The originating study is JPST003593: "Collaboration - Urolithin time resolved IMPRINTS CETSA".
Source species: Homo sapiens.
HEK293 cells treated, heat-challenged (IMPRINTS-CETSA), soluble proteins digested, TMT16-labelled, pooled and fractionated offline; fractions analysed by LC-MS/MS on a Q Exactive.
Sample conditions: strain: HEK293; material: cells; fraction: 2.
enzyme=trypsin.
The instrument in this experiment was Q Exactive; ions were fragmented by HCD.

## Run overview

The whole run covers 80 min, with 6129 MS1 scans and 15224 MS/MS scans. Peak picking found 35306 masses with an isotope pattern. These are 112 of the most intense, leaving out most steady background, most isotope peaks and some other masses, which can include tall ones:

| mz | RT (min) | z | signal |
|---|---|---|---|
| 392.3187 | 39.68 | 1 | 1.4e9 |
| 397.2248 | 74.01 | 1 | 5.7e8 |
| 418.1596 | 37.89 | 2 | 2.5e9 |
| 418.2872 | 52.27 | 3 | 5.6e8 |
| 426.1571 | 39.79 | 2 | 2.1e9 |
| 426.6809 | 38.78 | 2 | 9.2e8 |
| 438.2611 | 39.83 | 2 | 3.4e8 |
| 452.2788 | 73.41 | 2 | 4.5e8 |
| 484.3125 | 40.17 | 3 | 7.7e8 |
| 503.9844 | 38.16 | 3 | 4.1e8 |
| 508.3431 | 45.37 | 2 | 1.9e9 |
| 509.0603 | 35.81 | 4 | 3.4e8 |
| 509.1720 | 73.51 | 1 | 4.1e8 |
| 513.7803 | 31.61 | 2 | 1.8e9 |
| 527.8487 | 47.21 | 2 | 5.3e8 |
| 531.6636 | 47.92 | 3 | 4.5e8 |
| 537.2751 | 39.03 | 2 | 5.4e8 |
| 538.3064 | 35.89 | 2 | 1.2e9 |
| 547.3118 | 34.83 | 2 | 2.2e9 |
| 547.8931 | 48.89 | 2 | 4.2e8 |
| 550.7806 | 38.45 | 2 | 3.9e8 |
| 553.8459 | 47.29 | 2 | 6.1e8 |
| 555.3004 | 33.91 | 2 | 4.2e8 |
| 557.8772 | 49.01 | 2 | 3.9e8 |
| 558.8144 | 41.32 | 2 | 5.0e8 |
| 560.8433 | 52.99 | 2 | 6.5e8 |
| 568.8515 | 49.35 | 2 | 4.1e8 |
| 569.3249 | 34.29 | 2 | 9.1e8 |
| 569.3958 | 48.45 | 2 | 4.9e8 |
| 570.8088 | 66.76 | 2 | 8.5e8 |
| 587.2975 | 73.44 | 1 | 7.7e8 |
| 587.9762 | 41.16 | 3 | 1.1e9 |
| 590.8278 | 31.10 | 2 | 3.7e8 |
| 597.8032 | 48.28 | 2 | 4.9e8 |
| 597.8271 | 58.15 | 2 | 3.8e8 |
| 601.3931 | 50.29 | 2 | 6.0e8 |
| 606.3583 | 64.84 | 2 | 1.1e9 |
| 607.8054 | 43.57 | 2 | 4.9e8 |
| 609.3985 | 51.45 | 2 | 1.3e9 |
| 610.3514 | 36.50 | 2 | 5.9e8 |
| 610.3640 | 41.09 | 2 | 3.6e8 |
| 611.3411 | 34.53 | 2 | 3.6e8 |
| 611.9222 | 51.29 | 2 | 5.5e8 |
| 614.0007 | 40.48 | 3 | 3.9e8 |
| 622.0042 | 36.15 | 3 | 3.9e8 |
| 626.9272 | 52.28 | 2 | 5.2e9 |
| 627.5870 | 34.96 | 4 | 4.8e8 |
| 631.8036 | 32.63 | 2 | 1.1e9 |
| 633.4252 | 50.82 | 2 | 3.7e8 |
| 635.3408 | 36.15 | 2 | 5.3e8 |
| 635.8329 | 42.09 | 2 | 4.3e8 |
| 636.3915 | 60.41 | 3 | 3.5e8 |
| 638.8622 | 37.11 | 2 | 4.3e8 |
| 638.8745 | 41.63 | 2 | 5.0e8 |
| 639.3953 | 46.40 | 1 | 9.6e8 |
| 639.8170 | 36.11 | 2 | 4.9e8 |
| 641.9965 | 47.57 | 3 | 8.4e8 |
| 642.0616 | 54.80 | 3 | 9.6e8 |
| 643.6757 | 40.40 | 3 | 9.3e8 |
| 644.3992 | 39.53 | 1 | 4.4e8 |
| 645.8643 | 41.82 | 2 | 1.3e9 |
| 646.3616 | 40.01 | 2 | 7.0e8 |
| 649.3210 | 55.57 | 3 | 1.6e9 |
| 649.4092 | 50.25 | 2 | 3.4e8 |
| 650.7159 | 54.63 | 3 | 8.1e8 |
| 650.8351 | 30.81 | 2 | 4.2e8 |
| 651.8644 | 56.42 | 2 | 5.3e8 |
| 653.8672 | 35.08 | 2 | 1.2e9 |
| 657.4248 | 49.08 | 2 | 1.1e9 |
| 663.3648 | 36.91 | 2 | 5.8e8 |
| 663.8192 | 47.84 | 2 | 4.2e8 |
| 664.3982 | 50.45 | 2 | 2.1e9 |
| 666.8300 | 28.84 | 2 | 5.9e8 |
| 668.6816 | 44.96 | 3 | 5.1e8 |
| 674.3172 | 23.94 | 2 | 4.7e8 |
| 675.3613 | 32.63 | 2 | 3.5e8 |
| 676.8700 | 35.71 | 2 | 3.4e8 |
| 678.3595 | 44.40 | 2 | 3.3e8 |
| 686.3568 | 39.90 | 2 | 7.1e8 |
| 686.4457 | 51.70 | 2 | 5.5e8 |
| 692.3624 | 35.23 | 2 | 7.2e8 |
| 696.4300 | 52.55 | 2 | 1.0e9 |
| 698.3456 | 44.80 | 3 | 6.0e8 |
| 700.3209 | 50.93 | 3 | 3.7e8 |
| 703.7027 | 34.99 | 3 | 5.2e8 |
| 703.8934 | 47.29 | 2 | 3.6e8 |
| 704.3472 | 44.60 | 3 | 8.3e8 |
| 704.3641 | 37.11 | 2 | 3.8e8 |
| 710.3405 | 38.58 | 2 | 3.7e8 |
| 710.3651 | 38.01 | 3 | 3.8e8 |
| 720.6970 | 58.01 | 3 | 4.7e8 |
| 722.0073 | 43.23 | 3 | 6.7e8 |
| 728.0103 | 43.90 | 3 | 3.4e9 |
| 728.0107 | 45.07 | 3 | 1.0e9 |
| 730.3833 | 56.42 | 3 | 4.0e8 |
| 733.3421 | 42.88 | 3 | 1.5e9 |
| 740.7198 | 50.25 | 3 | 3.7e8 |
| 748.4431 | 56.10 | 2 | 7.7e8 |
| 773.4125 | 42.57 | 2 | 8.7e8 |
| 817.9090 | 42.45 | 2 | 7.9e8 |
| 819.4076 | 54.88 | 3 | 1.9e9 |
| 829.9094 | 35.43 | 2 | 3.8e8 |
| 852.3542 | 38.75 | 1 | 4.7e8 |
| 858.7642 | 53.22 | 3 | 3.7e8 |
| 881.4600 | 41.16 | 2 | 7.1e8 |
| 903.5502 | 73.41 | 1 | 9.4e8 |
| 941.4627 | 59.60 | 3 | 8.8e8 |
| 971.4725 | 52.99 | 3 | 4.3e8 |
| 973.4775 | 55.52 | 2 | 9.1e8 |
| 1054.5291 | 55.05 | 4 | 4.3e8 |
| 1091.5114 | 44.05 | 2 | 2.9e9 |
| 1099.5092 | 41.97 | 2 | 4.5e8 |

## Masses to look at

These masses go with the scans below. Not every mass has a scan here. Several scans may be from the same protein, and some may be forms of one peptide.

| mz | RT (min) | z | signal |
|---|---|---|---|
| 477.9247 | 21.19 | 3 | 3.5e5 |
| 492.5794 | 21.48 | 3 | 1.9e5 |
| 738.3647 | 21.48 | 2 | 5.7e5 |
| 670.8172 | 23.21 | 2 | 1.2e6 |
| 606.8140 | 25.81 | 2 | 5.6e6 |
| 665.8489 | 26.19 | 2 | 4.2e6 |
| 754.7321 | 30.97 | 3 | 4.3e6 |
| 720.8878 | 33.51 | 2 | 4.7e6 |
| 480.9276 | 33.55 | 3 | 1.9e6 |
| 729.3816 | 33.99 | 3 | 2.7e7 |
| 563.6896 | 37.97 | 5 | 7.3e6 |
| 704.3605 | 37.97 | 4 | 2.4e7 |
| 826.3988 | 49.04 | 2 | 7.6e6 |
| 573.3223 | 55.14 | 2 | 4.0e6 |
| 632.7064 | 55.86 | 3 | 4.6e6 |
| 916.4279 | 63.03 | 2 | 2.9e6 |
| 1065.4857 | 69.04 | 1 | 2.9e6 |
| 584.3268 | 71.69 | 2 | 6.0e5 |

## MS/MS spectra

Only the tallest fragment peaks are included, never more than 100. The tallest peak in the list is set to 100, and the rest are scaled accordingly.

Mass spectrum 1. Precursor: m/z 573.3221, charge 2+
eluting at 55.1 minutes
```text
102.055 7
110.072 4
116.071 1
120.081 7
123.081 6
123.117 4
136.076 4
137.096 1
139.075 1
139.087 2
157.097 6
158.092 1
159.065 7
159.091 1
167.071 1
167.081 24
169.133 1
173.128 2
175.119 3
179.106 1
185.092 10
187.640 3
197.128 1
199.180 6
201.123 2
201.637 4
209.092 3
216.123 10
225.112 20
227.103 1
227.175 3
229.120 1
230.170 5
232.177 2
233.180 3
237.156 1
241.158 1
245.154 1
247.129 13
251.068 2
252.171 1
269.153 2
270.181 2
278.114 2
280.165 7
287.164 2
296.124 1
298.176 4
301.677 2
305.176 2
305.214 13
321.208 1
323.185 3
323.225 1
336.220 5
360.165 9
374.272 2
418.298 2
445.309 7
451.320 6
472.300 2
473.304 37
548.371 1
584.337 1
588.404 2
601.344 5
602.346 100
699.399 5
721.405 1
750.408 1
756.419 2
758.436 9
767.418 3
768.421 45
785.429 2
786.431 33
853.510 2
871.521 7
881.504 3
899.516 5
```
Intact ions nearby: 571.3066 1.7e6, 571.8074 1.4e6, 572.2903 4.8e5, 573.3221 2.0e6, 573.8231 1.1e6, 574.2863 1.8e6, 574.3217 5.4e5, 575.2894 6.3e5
Proposed sequence: (+304.21)-PAEPSLLD (confidence 95%)
Marked peaks:
mz,ion
102.055,imm E
157.097,internal-PS-CO
167.081,internal-PS-H2O
173.128,internal-SL-CO
185.092,internal-PS
199.180,internal-LL-CO
201.123,internal-SL
209.092,internal-EP-H2O
227.103,internal-EP
227.175,internal-LL
229.120,y2-H2O
247.129,y2
280.165,internal-PSL-H2O
298.176,internal-PSL
305.214,whole tag
374.272,a1
445.309,a2
473.304,b2
584.337,b3-H2O
602.346,b3
699.399,b4
758.436,a5
768.421,b5-H2O
786.431,b5
871.521,a6
881.504,b6-H2O
899.516,b6

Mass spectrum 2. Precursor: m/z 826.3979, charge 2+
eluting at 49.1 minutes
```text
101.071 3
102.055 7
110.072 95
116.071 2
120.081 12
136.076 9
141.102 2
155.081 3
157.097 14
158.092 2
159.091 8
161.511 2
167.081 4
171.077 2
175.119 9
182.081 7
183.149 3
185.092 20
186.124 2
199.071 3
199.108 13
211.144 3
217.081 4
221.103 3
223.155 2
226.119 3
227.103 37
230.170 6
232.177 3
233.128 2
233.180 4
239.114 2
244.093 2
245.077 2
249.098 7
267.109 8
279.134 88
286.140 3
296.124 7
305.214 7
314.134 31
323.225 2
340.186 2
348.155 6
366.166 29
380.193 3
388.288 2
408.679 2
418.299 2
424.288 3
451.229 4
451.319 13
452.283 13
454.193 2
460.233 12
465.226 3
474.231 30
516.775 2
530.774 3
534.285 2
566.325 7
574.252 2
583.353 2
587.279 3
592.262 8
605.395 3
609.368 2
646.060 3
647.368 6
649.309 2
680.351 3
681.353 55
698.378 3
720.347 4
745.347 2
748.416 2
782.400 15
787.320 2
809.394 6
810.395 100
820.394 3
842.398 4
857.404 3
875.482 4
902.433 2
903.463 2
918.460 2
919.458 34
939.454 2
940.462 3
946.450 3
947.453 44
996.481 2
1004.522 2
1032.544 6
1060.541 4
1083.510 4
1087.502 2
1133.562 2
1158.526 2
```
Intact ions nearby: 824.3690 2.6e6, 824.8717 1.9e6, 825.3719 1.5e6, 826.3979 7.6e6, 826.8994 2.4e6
Proposed sequence: (+304.21)-FNDEHIPESPY (confidence 99%)
Marked peaks:
mz,ion
102.055,imm E
110.072,imm H
120.081,imm F
136.076,imm Y
157.097,internal-SP-CO
167.081,internal-SP-H2O
182.081,y1
183.149,internal-IP-CO
185.092,internal-SP
199.071,internal-ES-H2O
199.108,internal-PE-CO
211.144,internal-IP
217.081,internal-ES
227.103,internal-PE
239.114,internal-EH-CO
245.077,internal-DE
249.098,internal-EH-H2O
267.109,internal-EH
279.134,y2
296.124,internal-PES-H2O
305.214,whole tag
314.134,internal-PES
340.186,internal-IPE
348.155,y3-H2O
366.166,y3
380.193,internal-EHI
424.288,a1
452.283,b1
465.226,b5-H2O²⁺
474.231,b5²⁺
530.774,b6²⁺
566.325,b2
574.252,y5-H2O
592.262,y5
681.353,b3
782.400,a4
810.395,b4
842.398,y7
919.458,a5
947.453,b5
1032.544,a6
1060.541,b6

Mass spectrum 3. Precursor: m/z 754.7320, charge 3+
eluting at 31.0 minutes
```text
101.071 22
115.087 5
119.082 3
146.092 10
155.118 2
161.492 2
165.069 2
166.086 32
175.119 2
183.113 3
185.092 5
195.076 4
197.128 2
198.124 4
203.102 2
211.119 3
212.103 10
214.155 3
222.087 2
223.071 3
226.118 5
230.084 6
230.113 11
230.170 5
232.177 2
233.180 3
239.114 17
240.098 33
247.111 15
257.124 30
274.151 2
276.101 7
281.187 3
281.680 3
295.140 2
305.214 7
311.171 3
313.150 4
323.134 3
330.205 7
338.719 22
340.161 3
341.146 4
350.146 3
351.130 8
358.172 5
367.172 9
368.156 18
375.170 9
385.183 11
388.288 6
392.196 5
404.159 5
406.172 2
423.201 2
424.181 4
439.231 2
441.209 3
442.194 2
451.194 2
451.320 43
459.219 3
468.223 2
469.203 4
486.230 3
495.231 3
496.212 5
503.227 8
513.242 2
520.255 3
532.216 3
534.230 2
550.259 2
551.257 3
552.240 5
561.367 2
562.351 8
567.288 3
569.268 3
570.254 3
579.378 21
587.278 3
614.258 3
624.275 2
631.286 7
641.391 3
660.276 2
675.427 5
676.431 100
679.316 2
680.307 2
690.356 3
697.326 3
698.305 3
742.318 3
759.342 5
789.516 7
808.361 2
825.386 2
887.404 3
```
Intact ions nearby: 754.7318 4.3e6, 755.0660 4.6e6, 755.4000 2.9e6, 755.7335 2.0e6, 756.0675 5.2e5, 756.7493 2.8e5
Proposed sequence: VM(+15.99)QQQQQTTQQQLPQK(+304.21) (confidence 99%)
Marked peaks:
mz,ion
101.071,imm Q
183.113,b2-CH4SO
247.111,b2
281.680,y2-NH3²⁺
305.214,whole tag
311.171,b3-CH4SO
330.205,y3-NH3²⁺
338.719,y3²⁺
340.161,internal-QQT-H2O
358.172,internal-QQT
375.170,b3
385.183,internal-QQQ
404.159,internal-M(+15.99)QQ
439.231,b4-CH4SO
451.320,y1
459.219,internal-QQTT
486.230,internal-QQQT
503.227,b4
513.242,internal-QQQQ
532.216,internal-M(+15.99)QQQ
561.367,y2-H2O
562.351,y2-NH3
567.288,b5-CH4SO
579.378,y2
614.258,b5-NH3
631.286,b5
676.431,y3
742.318,b6-NH3
759.342,b6
789.516,y4
887.404,b7

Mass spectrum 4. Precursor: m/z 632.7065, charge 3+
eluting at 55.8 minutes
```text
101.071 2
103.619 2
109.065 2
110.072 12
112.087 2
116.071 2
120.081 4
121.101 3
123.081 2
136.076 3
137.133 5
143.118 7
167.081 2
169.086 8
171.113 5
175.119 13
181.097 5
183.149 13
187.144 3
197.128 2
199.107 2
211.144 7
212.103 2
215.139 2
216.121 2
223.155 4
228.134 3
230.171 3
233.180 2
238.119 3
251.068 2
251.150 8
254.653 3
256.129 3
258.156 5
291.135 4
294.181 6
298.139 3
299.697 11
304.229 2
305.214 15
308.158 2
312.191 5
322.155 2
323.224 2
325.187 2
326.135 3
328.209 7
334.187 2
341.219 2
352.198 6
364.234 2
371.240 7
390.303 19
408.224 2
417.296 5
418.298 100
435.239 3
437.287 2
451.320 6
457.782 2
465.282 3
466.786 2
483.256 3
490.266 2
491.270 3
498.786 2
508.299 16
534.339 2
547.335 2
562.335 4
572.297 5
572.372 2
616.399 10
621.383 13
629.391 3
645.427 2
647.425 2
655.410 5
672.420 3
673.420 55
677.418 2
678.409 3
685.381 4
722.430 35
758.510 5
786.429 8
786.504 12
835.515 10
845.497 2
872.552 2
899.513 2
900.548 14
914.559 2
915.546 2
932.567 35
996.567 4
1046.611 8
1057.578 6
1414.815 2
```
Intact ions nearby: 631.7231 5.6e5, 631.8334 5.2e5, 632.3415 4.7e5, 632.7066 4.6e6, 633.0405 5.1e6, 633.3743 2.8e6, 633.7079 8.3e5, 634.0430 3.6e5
Proposed sequence: (+304.21)-LPTGINPLTLHIM(+15.99)R (confidence 99%)
Marked peaks:
mz,ion
110.072,imm H
112.087,imm R-NH3
143.118,internal-GI-CO
171.113,internal-GI
175.119,y1
181.097,internal-PT-H2O
183.149,internal-PL-CO
187.144,internal-LT-CO
197.128,internal-LT-H2O
199.107,internal-PT
211.144,internal-PL
212.103,internal-NP
215.139,internal-LT
223.155,internal-LH-CO
228.134,internal-IN
238.119,internal-PTG-H2O
251.150,internal-LH
256.129,internal-PTG
258.156,y2-CH4SO
294.181,internal-PLT-H2O
305.214,whole tag
312.191,internal-PLT
322.155,y2
325.187,internal-INP
334.187,internal-TLH-H2O
352.198,internal-TLH
364.234,internal-LHI
371.240,y3-CH4SO
390.303,a1
418.298,b1
435.239,y3
465.282,internal-LTLH
466.786,y8-CH4SO²⁺
483.256,internal-PTGIN
498.786,y8²⁺
508.299,y4-CH4SO
562.335,internal-PLTLH
572.297,y4
616.399,b3
621.383,y5-CH4SO
645.427,a4
655.410,b4-H2O
673.420,b4
685.381,y5
722.430,b11-H2O²⁺
758.510,a5
786.429,y6
786.504,b5
835.515,y7-CH4SO
872.552,a6
899.513,y7
900.548,b6
932.567,y8-CH4SO
996.567,y8
1046.611,y9-CH4SO
1414.815,y13-CH4SO

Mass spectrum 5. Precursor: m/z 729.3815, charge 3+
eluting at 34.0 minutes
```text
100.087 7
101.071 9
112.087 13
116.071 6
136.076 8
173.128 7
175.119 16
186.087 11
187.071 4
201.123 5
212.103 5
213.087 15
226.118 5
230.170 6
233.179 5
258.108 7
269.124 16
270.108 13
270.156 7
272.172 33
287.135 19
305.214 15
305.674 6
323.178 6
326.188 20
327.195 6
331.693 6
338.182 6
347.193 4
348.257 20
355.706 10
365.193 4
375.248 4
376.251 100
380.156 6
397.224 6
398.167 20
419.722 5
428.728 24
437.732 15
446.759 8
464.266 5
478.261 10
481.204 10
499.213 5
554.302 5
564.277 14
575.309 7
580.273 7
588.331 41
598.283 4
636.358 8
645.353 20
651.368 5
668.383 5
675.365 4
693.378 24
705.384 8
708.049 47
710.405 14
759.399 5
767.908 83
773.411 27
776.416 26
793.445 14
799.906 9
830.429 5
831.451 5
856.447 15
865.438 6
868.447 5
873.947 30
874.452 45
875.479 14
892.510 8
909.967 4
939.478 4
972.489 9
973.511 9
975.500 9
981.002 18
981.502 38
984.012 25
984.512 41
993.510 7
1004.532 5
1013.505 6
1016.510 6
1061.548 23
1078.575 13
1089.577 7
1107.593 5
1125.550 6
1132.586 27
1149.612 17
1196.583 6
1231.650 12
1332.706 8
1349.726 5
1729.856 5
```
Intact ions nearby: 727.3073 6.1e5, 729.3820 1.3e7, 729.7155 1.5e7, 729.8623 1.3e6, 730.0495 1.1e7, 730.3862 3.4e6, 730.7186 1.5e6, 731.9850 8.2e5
Proposed sequence: (+304.21)-APDGQTVAGEVM(+15.99)GPQRPR (confidence 99%)
Marked peaks:
mz,ion
101.071,imm Q
112.087,imm R-NH3
175.119,y1
258.108,internal-AGE
269.124,internal-GQT-H2O
270.108,internal-PDG
270.156,y4-NH3²⁺
272.172,y2
287.135,internal-GQT
305.214,whole tag
327.195,y5²⁺
347.193,y6-NH3²⁺
348.257,a1
355.706,y6²⁺
376.251,b1
398.167,internal-PDGQ
499.213,internal-PDGQT
588.331,b3
598.283,internal-PDGQTV
636.358,y5-NH3
645.353,b4
693.378,y6-NH3
708.049,precursor-CH4SO³⁺
710.405,y6
767.908,y15-CH4SO²⁺
773.411,b5
793.445,y7-CH4SO
799.906,y15²⁺
856.447,b6-H2O
874.452,b6
892.510,y8-CH4SO
939.478,y8-NH3
1078.575,y10-CH4SO
1125.550,y10-NH3
1149.612,y11-CH4SO
1196.583,y11-NH3
1349.726,y13-CH4SO

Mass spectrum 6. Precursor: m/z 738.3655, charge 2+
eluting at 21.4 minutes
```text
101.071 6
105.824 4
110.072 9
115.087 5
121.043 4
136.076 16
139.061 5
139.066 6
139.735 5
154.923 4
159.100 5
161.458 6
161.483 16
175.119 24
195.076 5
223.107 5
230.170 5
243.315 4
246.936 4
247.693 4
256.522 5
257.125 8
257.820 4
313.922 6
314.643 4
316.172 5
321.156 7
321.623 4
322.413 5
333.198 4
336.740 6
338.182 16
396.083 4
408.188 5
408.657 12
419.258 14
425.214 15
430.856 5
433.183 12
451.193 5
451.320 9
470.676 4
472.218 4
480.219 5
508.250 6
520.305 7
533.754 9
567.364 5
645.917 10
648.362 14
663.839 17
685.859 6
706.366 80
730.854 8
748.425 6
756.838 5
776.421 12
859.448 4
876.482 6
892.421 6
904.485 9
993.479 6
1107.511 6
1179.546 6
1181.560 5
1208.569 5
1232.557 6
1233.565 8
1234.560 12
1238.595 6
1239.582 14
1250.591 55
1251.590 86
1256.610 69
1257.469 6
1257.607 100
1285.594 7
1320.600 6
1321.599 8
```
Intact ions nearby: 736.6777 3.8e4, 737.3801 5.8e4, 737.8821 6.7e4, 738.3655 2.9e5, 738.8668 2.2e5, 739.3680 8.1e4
Proposed sequence: (+304.21)-NTQQQM(+15.99)SYR (confidence 90%)
Marked peaks:
mz,ion
101.071,imm Q
136.076,imm Y
175.119,y1
321.156,y2-NH3
338.182,y2
408.188,y3-NH3
419.258,b1
425.214,y3
508.250,y4-CH4SO
520.305,b2
648.362,b3
706.366,precursor-CH4SO²⁺
748.425,a4
776.421,b4
876.482,a5
892.421,y7-CH4SO
904.485,b5
993.479,y8-CH4SO

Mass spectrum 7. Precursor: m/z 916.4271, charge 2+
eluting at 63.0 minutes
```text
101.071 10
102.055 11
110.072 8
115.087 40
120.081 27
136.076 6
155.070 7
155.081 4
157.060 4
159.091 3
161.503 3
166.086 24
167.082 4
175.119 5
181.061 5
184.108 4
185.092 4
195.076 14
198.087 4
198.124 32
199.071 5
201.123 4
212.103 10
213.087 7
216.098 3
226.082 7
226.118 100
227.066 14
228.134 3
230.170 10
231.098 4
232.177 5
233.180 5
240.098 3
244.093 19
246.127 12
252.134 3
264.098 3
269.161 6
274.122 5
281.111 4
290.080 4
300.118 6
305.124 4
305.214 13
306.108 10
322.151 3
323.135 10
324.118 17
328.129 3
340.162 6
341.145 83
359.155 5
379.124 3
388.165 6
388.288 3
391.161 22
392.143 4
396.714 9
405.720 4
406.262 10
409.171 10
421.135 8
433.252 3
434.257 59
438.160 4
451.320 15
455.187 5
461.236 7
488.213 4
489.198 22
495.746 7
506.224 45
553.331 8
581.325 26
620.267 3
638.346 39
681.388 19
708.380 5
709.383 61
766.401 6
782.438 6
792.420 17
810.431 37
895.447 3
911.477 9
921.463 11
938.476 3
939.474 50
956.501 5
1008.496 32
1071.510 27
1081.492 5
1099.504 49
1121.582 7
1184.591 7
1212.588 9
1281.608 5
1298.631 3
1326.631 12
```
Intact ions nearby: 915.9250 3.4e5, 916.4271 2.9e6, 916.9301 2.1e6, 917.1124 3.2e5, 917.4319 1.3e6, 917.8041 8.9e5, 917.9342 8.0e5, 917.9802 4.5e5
Proposed sequence: (+304.21)-EFGATEC(+57.02)INPQDF (confidence 99%)
Marked peaks:
mz,ion
101.071,imm Q
102.055,imm E
120.081,imm F
166.086,y1
184.108,internal-NP-CO
198.124,internal-PQ-CO
212.103,internal-NP
213.087,internal-TE-H2O
216.098,internal-QD-CO
226.118,internal-PQ
228.134,internal-IN
231.098,internal-TE
244.093,internal-QD
246.127,internal-C(+57.02)I-CO
274.122,internal-C(+57.02)I
281.111,y2
290.080,internal-EC(+57.02)
305.214,whole tag
340.162,internal-NPQ
341.145,internal-PQD
359.155,internal-GATE
388.165,internal-C(+57.02)IN
391.161,y3-H2O
392.143,y3-NH3
406.262,a1
409.171,y3
434.257,b1
455.187,internal-NPQD
488.213,y4-H2O
489.198,y4-NH3
506.224,y4
553.331,a2
581.325,b2
620.267,y5
638.346,b3
681.388,a4
709.383,b4
782.438,a5
792.420,b5-H2O
810.431,b5
911.477,a6
921.463,b6-H2O
939.474,b6
1071.510,a7
1081.492,b7-H2O
1099.504,b7
1184.591,a8
1212.588,b8
1298.631,a9
1326.631,b9

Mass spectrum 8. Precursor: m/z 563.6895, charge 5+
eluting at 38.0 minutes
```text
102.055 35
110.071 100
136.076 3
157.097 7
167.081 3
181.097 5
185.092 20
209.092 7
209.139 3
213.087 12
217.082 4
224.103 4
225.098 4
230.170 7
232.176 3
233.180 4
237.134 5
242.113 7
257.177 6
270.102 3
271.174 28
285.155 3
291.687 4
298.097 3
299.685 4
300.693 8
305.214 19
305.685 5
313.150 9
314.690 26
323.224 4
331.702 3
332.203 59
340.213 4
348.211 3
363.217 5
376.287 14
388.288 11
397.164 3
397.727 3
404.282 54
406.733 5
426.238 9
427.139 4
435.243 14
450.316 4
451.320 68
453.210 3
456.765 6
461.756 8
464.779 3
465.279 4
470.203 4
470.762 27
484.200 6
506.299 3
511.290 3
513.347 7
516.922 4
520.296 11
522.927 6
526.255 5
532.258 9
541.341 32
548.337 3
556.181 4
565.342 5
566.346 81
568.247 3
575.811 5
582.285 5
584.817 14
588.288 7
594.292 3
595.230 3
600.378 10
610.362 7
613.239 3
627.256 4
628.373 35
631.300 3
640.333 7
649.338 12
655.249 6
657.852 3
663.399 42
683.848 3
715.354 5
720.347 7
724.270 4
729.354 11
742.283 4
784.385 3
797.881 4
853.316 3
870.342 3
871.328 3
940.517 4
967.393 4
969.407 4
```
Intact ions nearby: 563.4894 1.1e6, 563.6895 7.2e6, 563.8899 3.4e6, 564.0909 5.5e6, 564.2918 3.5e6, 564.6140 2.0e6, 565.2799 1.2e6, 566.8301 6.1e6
Proposed sequence: (+304.21)-VHSPSGAVEEC(+57.02)HVSELEPDK(+304.21) (confidence 99%)
Marked peaks:
mz,ion
102.055,imm E
110.071,imm H
157.097,internal-SP-CO
167.081,internal-SP-H2O
185.092,internal-SP
209.139,internal-HV-CO
213.087,internal-PD
217.082,internal-SE
224.103,internal-PSG-H2O
225.098,internal-HS
237.134,internal-HV
242.113,internal-PSG
270.102,internal-C(+57.02)H-CO
271.174,b2²⁺
298.097,internal-C(+57.02)H
305.214,whole tag
305.685,b3-H2O²⁺
313.150,internal-PSGA
314.690,b3²⁺
332.203,y3²⁺
363.217,b4²⁺
376.287,a1
397.164,internal-C(+57.02)HV
397.727,b5-H2O²⁺
404.282,b1
406.733,b5²⁺
426.238,b6-H2O²⁺
427.139,internal-EC(+57.02)H
435.243,b6²⁺
451.320,y1
453.210,internal-HVSE
461.756,b7-H2O²⁺
470.762,b7²⁺
484.200,internal-C(+57.02)HVS
511.290,b8-H2O²⁺
513.347,a2
520.296,b8²⁺
532.258,b12³⁺
541.341,b2
548.337,y2-H2O
556.181,internal-EEC(+57.02)H
566.346,y2
575.811,b9-H2O²⁺
584.817,b9²⁺
594.292,b14³⁺
600.378,a3
610.362,b3-H2O
628.373,b3
640.333,b10-H2O²⁺
649.338,b10²⁺
663.399,y3
720.347,b11-H2O²⁺
729.354,b11²⁺
797.881,b12²⁺
940.517,b7

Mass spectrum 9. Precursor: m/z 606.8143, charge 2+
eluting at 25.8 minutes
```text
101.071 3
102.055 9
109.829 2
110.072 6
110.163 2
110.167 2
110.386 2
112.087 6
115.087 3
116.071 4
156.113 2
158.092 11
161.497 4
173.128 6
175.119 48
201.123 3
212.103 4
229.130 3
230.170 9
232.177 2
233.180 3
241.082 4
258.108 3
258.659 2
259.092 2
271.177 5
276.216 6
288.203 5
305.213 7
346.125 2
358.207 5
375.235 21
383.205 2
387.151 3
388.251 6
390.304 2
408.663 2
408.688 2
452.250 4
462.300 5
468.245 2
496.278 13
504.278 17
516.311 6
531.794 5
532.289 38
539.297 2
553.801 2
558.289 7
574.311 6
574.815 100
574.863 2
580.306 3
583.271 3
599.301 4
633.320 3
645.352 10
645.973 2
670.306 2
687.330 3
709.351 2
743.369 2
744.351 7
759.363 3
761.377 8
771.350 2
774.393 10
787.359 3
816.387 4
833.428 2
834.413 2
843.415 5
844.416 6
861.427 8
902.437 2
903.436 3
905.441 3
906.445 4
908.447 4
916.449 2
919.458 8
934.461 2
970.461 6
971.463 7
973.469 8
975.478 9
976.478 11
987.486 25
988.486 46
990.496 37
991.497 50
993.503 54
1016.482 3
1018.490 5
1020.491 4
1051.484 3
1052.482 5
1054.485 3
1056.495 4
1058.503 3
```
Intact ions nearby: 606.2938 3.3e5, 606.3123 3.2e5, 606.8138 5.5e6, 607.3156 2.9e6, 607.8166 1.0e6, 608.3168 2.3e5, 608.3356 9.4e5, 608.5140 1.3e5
Proposed sequence: (+304.21)-M(+15.99)QEESLR (confidence 99%)
Marked peaks:
mz,ion
101.071,imm Q
102.055,imm E
112.087,imm R-NH3
158.092,y1-NH3
175.119,y1
271.177,y2-NH3
288.203,y2
305.213,whole tag
358.207,y3-NH3
375.235,y3
452.250,b1
504.278,y4
516.311,b2-CH4SO
574.815,precursor-CH4SO²⁺
580.306,b2
633.320,y5
645.352,b3-CH4SO
709.351,b3
743.369,y6-H2O
744.351,y6-NH3
761.377,y6
774.393,b4-CH4SO
861.427,b5-CH4SO
1020.491,b6-H2O

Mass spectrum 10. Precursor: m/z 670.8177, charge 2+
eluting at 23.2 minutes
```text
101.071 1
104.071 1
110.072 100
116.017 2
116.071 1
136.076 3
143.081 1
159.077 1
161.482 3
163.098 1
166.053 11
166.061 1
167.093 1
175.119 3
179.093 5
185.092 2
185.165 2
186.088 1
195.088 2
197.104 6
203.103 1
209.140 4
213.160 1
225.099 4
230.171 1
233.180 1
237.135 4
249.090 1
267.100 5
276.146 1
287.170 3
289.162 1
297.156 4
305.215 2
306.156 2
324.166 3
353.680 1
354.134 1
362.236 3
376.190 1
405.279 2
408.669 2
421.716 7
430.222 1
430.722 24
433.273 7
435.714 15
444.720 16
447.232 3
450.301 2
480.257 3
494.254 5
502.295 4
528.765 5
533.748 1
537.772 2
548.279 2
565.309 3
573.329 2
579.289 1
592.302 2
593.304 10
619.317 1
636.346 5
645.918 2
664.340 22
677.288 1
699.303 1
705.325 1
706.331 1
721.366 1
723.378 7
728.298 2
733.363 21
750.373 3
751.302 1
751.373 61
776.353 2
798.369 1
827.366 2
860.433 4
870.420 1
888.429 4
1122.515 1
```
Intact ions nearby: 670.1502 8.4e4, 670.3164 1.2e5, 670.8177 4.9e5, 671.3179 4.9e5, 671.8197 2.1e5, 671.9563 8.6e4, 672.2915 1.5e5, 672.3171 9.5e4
Proposed sequence: (+304.21)-GAC(+57.02)ASHVSTM(+15.99) (confidence 99%)
Marked peaks:
mz,ion
110.072,imm H
159.077,internal-AS
166.053,y1
197.104,internal-SH-CO
203.103,y2-CH4SO
209.140,internal-HV-CO
225.099,internal-SH
237.135,internal-HV
249.090,y2-H2O
267.100,y2
305.215,whole tag
306.156,internal-SHV-H2O
324.166,internal-SHV
354.134,y3
362.236,b1
405.279,a2
433.273,b2
435.714,b6-H2O²⁺
444.720,b6²⁺
494.254,b7²⁺
528.765,b8-H2O²⁺
537.772,b8²⁺
565.309,a3
579.289,b9-H2O²⁺
593.304,b3
636.346,a4
664.340,b4
677.288,y6
723.378,a5
733.363,b5-H2O
751.373,b5
860.433,a6
870.420,b6-H2O
888.429,b6

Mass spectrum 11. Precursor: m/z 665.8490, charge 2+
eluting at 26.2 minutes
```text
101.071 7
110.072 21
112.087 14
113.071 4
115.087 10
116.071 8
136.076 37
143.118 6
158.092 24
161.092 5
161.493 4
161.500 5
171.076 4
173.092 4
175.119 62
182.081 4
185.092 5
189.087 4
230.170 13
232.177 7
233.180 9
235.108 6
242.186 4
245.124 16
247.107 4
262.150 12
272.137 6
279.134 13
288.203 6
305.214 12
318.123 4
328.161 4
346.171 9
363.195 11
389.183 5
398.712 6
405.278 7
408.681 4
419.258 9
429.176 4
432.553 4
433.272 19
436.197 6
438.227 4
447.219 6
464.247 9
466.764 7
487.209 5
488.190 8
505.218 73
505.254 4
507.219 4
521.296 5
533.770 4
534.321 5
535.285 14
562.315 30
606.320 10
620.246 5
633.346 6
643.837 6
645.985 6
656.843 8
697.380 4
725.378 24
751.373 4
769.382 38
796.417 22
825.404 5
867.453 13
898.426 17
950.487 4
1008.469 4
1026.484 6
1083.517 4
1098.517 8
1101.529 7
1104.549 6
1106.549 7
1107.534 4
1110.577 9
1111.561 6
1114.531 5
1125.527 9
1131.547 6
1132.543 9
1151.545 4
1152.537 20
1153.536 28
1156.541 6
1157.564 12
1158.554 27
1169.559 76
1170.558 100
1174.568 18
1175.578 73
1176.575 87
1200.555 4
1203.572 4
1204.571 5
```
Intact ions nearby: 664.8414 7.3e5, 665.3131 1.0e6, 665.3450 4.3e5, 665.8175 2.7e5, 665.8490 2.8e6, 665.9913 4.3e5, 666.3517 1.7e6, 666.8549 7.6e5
Proposed sequence: (+304.21)-QEYAATTSR (confidence 99%)
Marked peaks:
mz,ion
101.071,imm Q
112.087,imm R-NH3
136.076,imm Y
158.092,y1-NH3
175.119,y1
245.124,y2-NH3
262.150,y2
305.214,whole tag
346.171,y3-NH3
363.195,y3
405.278,a1
433.272,b1
447.219,y4-NH3
464.247,y4
534.321,a2
535.285,y5
562.315,b2
606.320,y6
656.843,precursor-H2O²⁺
697.380,a3
725.378,b3
751.373,y7-H2O
769.382,y7
796.417,b4
867.453,b5
898.426,y8
950.487,b6-H2O

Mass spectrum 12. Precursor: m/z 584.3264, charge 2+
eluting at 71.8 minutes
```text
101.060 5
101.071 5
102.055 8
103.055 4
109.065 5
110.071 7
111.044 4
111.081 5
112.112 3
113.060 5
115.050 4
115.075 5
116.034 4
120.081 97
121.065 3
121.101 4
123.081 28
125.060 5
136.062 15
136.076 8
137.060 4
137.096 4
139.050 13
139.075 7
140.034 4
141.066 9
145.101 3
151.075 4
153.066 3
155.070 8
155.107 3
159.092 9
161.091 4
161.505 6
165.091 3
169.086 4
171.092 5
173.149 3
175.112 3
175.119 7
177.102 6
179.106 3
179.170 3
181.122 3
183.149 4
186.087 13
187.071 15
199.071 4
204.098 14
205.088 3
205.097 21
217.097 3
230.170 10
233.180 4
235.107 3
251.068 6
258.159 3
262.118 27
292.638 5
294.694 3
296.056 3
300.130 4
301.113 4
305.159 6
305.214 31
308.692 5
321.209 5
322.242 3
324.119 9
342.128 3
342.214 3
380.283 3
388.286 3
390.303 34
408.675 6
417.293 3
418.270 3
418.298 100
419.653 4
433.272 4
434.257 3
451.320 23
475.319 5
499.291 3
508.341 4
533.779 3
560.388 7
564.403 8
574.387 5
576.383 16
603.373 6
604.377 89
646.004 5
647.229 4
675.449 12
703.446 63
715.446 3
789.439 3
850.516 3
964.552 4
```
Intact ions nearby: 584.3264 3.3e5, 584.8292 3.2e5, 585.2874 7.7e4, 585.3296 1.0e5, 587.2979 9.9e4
Proposed sequence: (+304.21)-IWVFGGAN (confidence 95%)
Marked peaks:
mz,ion
115.050,y1-H2O
116.034,y1-NH3
120.081,imm F
159.092,imm W
177.102,internal-FG-CO
186.087,y2-H2O
187.071,y2-NH3
204.098,y2
205.097,internal-FG
262.118,internal-FGG
300.130,y4-H2O
301.113,y4-NH3
305.214,whole tag
390.303,a1
418.298,b1
576.383,a2
604.377,b2
675.449,a3
703.446,b3
850.516,b4
964.552,b6

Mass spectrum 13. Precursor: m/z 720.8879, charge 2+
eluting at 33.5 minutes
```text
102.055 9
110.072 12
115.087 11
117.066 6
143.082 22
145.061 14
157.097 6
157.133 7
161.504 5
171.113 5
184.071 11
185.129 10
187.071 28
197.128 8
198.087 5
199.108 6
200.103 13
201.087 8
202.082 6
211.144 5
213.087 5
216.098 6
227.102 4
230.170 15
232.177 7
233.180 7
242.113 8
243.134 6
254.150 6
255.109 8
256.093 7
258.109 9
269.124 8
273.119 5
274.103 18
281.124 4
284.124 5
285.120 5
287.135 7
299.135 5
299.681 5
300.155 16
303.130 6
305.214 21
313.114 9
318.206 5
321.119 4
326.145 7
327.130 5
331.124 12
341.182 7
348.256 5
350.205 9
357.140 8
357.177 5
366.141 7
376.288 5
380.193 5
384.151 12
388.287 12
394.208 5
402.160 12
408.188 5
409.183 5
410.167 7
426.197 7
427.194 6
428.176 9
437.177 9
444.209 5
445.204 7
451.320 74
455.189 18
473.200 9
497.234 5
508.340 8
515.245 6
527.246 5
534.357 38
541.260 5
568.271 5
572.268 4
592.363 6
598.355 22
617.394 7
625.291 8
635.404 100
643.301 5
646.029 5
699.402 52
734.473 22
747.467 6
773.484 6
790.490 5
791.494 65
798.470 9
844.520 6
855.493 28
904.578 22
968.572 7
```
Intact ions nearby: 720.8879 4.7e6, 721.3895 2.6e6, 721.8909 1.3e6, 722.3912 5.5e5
Proposed sequence: AAGSGELGVTM(+15.99)K(+304.21) (confidence 99%)
Marked peaks:
mz,ion
102.055,imm E
115.087,a2
143.082,b2
184.071,internal-GSG-H2O
198.087,internal-AGS-H2O
200.103,b3
202.082,internal-GSG
216.098,internal-AGS
256.093,internal-SGE-H2O
269.124,b4-H2O
273.119,internal-AGSG
274.103,internal-SGE
287.135,b4
300.155,internal-GEL
305.214,whole tag
326.145,b5-H2O
331.124,internal-GSGE
357.177,internal-GELG
445.204,a6
451.320,y1
455.189,b6-H2O
473.200,b6
534.357,y2-CH4SO
568.271,b7-H2O
598.355,y2
625.291,b8-H2O
635.404,y3-CH4SO
643.301,b8
699.402,y3
734.473,y4-CH4SO
791.494,y5-CH4SO
798.470,y4
855.493,y5
904.578,y6-CH4SO
968.572,y6

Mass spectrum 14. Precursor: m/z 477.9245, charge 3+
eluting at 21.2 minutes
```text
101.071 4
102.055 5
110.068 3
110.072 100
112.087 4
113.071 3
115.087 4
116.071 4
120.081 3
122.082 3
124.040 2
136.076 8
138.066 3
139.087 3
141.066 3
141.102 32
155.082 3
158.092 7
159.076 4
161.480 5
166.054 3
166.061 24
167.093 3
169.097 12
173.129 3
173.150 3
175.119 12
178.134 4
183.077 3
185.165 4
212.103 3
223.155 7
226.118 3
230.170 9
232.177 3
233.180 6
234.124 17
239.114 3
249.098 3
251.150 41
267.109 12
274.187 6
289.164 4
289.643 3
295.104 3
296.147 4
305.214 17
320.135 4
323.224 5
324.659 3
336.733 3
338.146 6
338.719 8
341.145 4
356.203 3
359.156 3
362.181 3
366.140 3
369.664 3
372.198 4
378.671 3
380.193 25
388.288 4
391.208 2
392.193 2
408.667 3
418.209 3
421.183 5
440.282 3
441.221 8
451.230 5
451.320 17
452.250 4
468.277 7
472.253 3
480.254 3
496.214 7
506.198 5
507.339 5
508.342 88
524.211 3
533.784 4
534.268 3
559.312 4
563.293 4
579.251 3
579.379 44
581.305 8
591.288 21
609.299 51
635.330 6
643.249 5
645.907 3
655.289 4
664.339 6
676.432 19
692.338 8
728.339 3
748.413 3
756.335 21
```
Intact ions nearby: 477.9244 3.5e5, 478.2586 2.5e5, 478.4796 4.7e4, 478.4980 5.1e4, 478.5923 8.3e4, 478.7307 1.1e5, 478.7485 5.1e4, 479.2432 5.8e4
Proposed sequence: IHEATGM(+15.99)PAGK(+304.21) (confidence 99%)
Marked peaks:
mz,ion
102.055,imm E
110.072,imm H
141.066,internal-TG-H2O
141.102,internal-PA-CO
159.076,internal-TG
169.097,internal-PA
223.155,a2
226.118,b4²⁺
239.114,internal-HE-CO
249.098,internal-HE-H2O
251.150,b2
267.109,internal-HE
296.147,b6-H2O²⁺
305.214,whole tag
320.135,internal-HEA-H2O
338.146,internal-HEA
338.719,y4²⁺
359.156,internal-EATG
362.181,b3-H2O
369.664,b7-H2O²⁺
378.671,b7²⁺
380.193,b3
451.230,b4
451.320,y1
472.253,precursor-NH3³⁺
508.342,y2
534.268,b5-H2O
579.379,y3
581.305,a6
591.288,b6-H2O
609.299,b6
676.432,y4
692.338,b7-CH4SO
728.339,a7
756.335,b7

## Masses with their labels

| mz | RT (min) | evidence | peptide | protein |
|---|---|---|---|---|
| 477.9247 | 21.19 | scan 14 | IHEATGM(+15.99)PAGK(+304.21) | SF3A1 |
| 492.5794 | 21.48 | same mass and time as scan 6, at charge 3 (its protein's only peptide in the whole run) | (+304.21)-NTQQQM(+15.99)SYR | ABRAXAS2 (rests on one peptide) |
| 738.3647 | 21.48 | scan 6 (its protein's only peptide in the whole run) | (+304.21)-NTQQQM(+15.99)SYR | ABRAXAS2 (rests on one peptide) |
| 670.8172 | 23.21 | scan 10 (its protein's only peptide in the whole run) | (+304.21)-GAC(+57.02)ASHVSTM(+15.99) | DBNL (rests on one peptide) |
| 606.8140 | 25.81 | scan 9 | (+304.21)-M(+15.99)QEESLR | SLAIN2 |
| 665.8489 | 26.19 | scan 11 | (+304.21)-QEYAATTSR | SLAIN2 |
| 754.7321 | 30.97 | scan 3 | VM(+15.99)QQQQQTTQQQLPQK(+304.21) | SF3A1 |
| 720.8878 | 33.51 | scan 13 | AAGSGELGVTM(+15.99)K(+304.21) | FLNB |
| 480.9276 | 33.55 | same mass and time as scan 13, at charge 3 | AAGSGELGVTM(+15.99)K(+304.21) | FLNB |
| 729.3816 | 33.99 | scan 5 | (+304.21)-APDGQTVAGEVM(+15.99)GPQRPR | WDR44 |
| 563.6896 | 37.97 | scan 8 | (+304.21)-VHSPSGAVEEC(+57.02)HVSELEPDK(+304.21) | FLNB |
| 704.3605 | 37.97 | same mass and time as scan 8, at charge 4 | (+304.21)-VHSPSGAVEEC(+57.02)HVSELEPDK(+304.21) | FLNB |
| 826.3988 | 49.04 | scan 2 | (+304.21)-FNDEHIPESPY | FLNB |
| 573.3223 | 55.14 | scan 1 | (+304.21)-PAEPSLLD | DNM2 |
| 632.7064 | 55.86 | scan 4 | (+304.21)-LPTGINPLTLHIM(+15.99)R | WDR44 |
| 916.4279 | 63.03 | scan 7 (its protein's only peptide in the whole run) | (+304.21)-EFGATEC(+57.02)INPQDF | ADH5 (rests on one peptide) |
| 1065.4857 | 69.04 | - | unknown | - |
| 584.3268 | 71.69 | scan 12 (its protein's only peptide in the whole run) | (+304.21)-IWVFGGAN | RABEPK (rests on one peptide) |

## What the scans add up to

- Scans 2, 8 and 13: 3 peptides of Filamin-B (FLNB, O75369). These scans cover residues 481-492, 2266-2276 and 2323-2342 of its 2602 residues.
- Scans 3 and 14: 2 peptides of Splicing factor 3A subunit 1 (SF3A1, Q15459). These scans cover residues 116-131 and 744-754 of its 793 residues.
- Scans 4 and 5: 2 peptides of WD repeat-containing protein 44 (WDR44, Q5JSH3). These scans cover residues 324-341 and 377-390 of its 913 residues.
- Scans 9 and 11: 2 peptides of SLAIN motif-containing protein 2 (SLAIN2, Q9P270). These scans cover residues 284-299 of its 581 residues.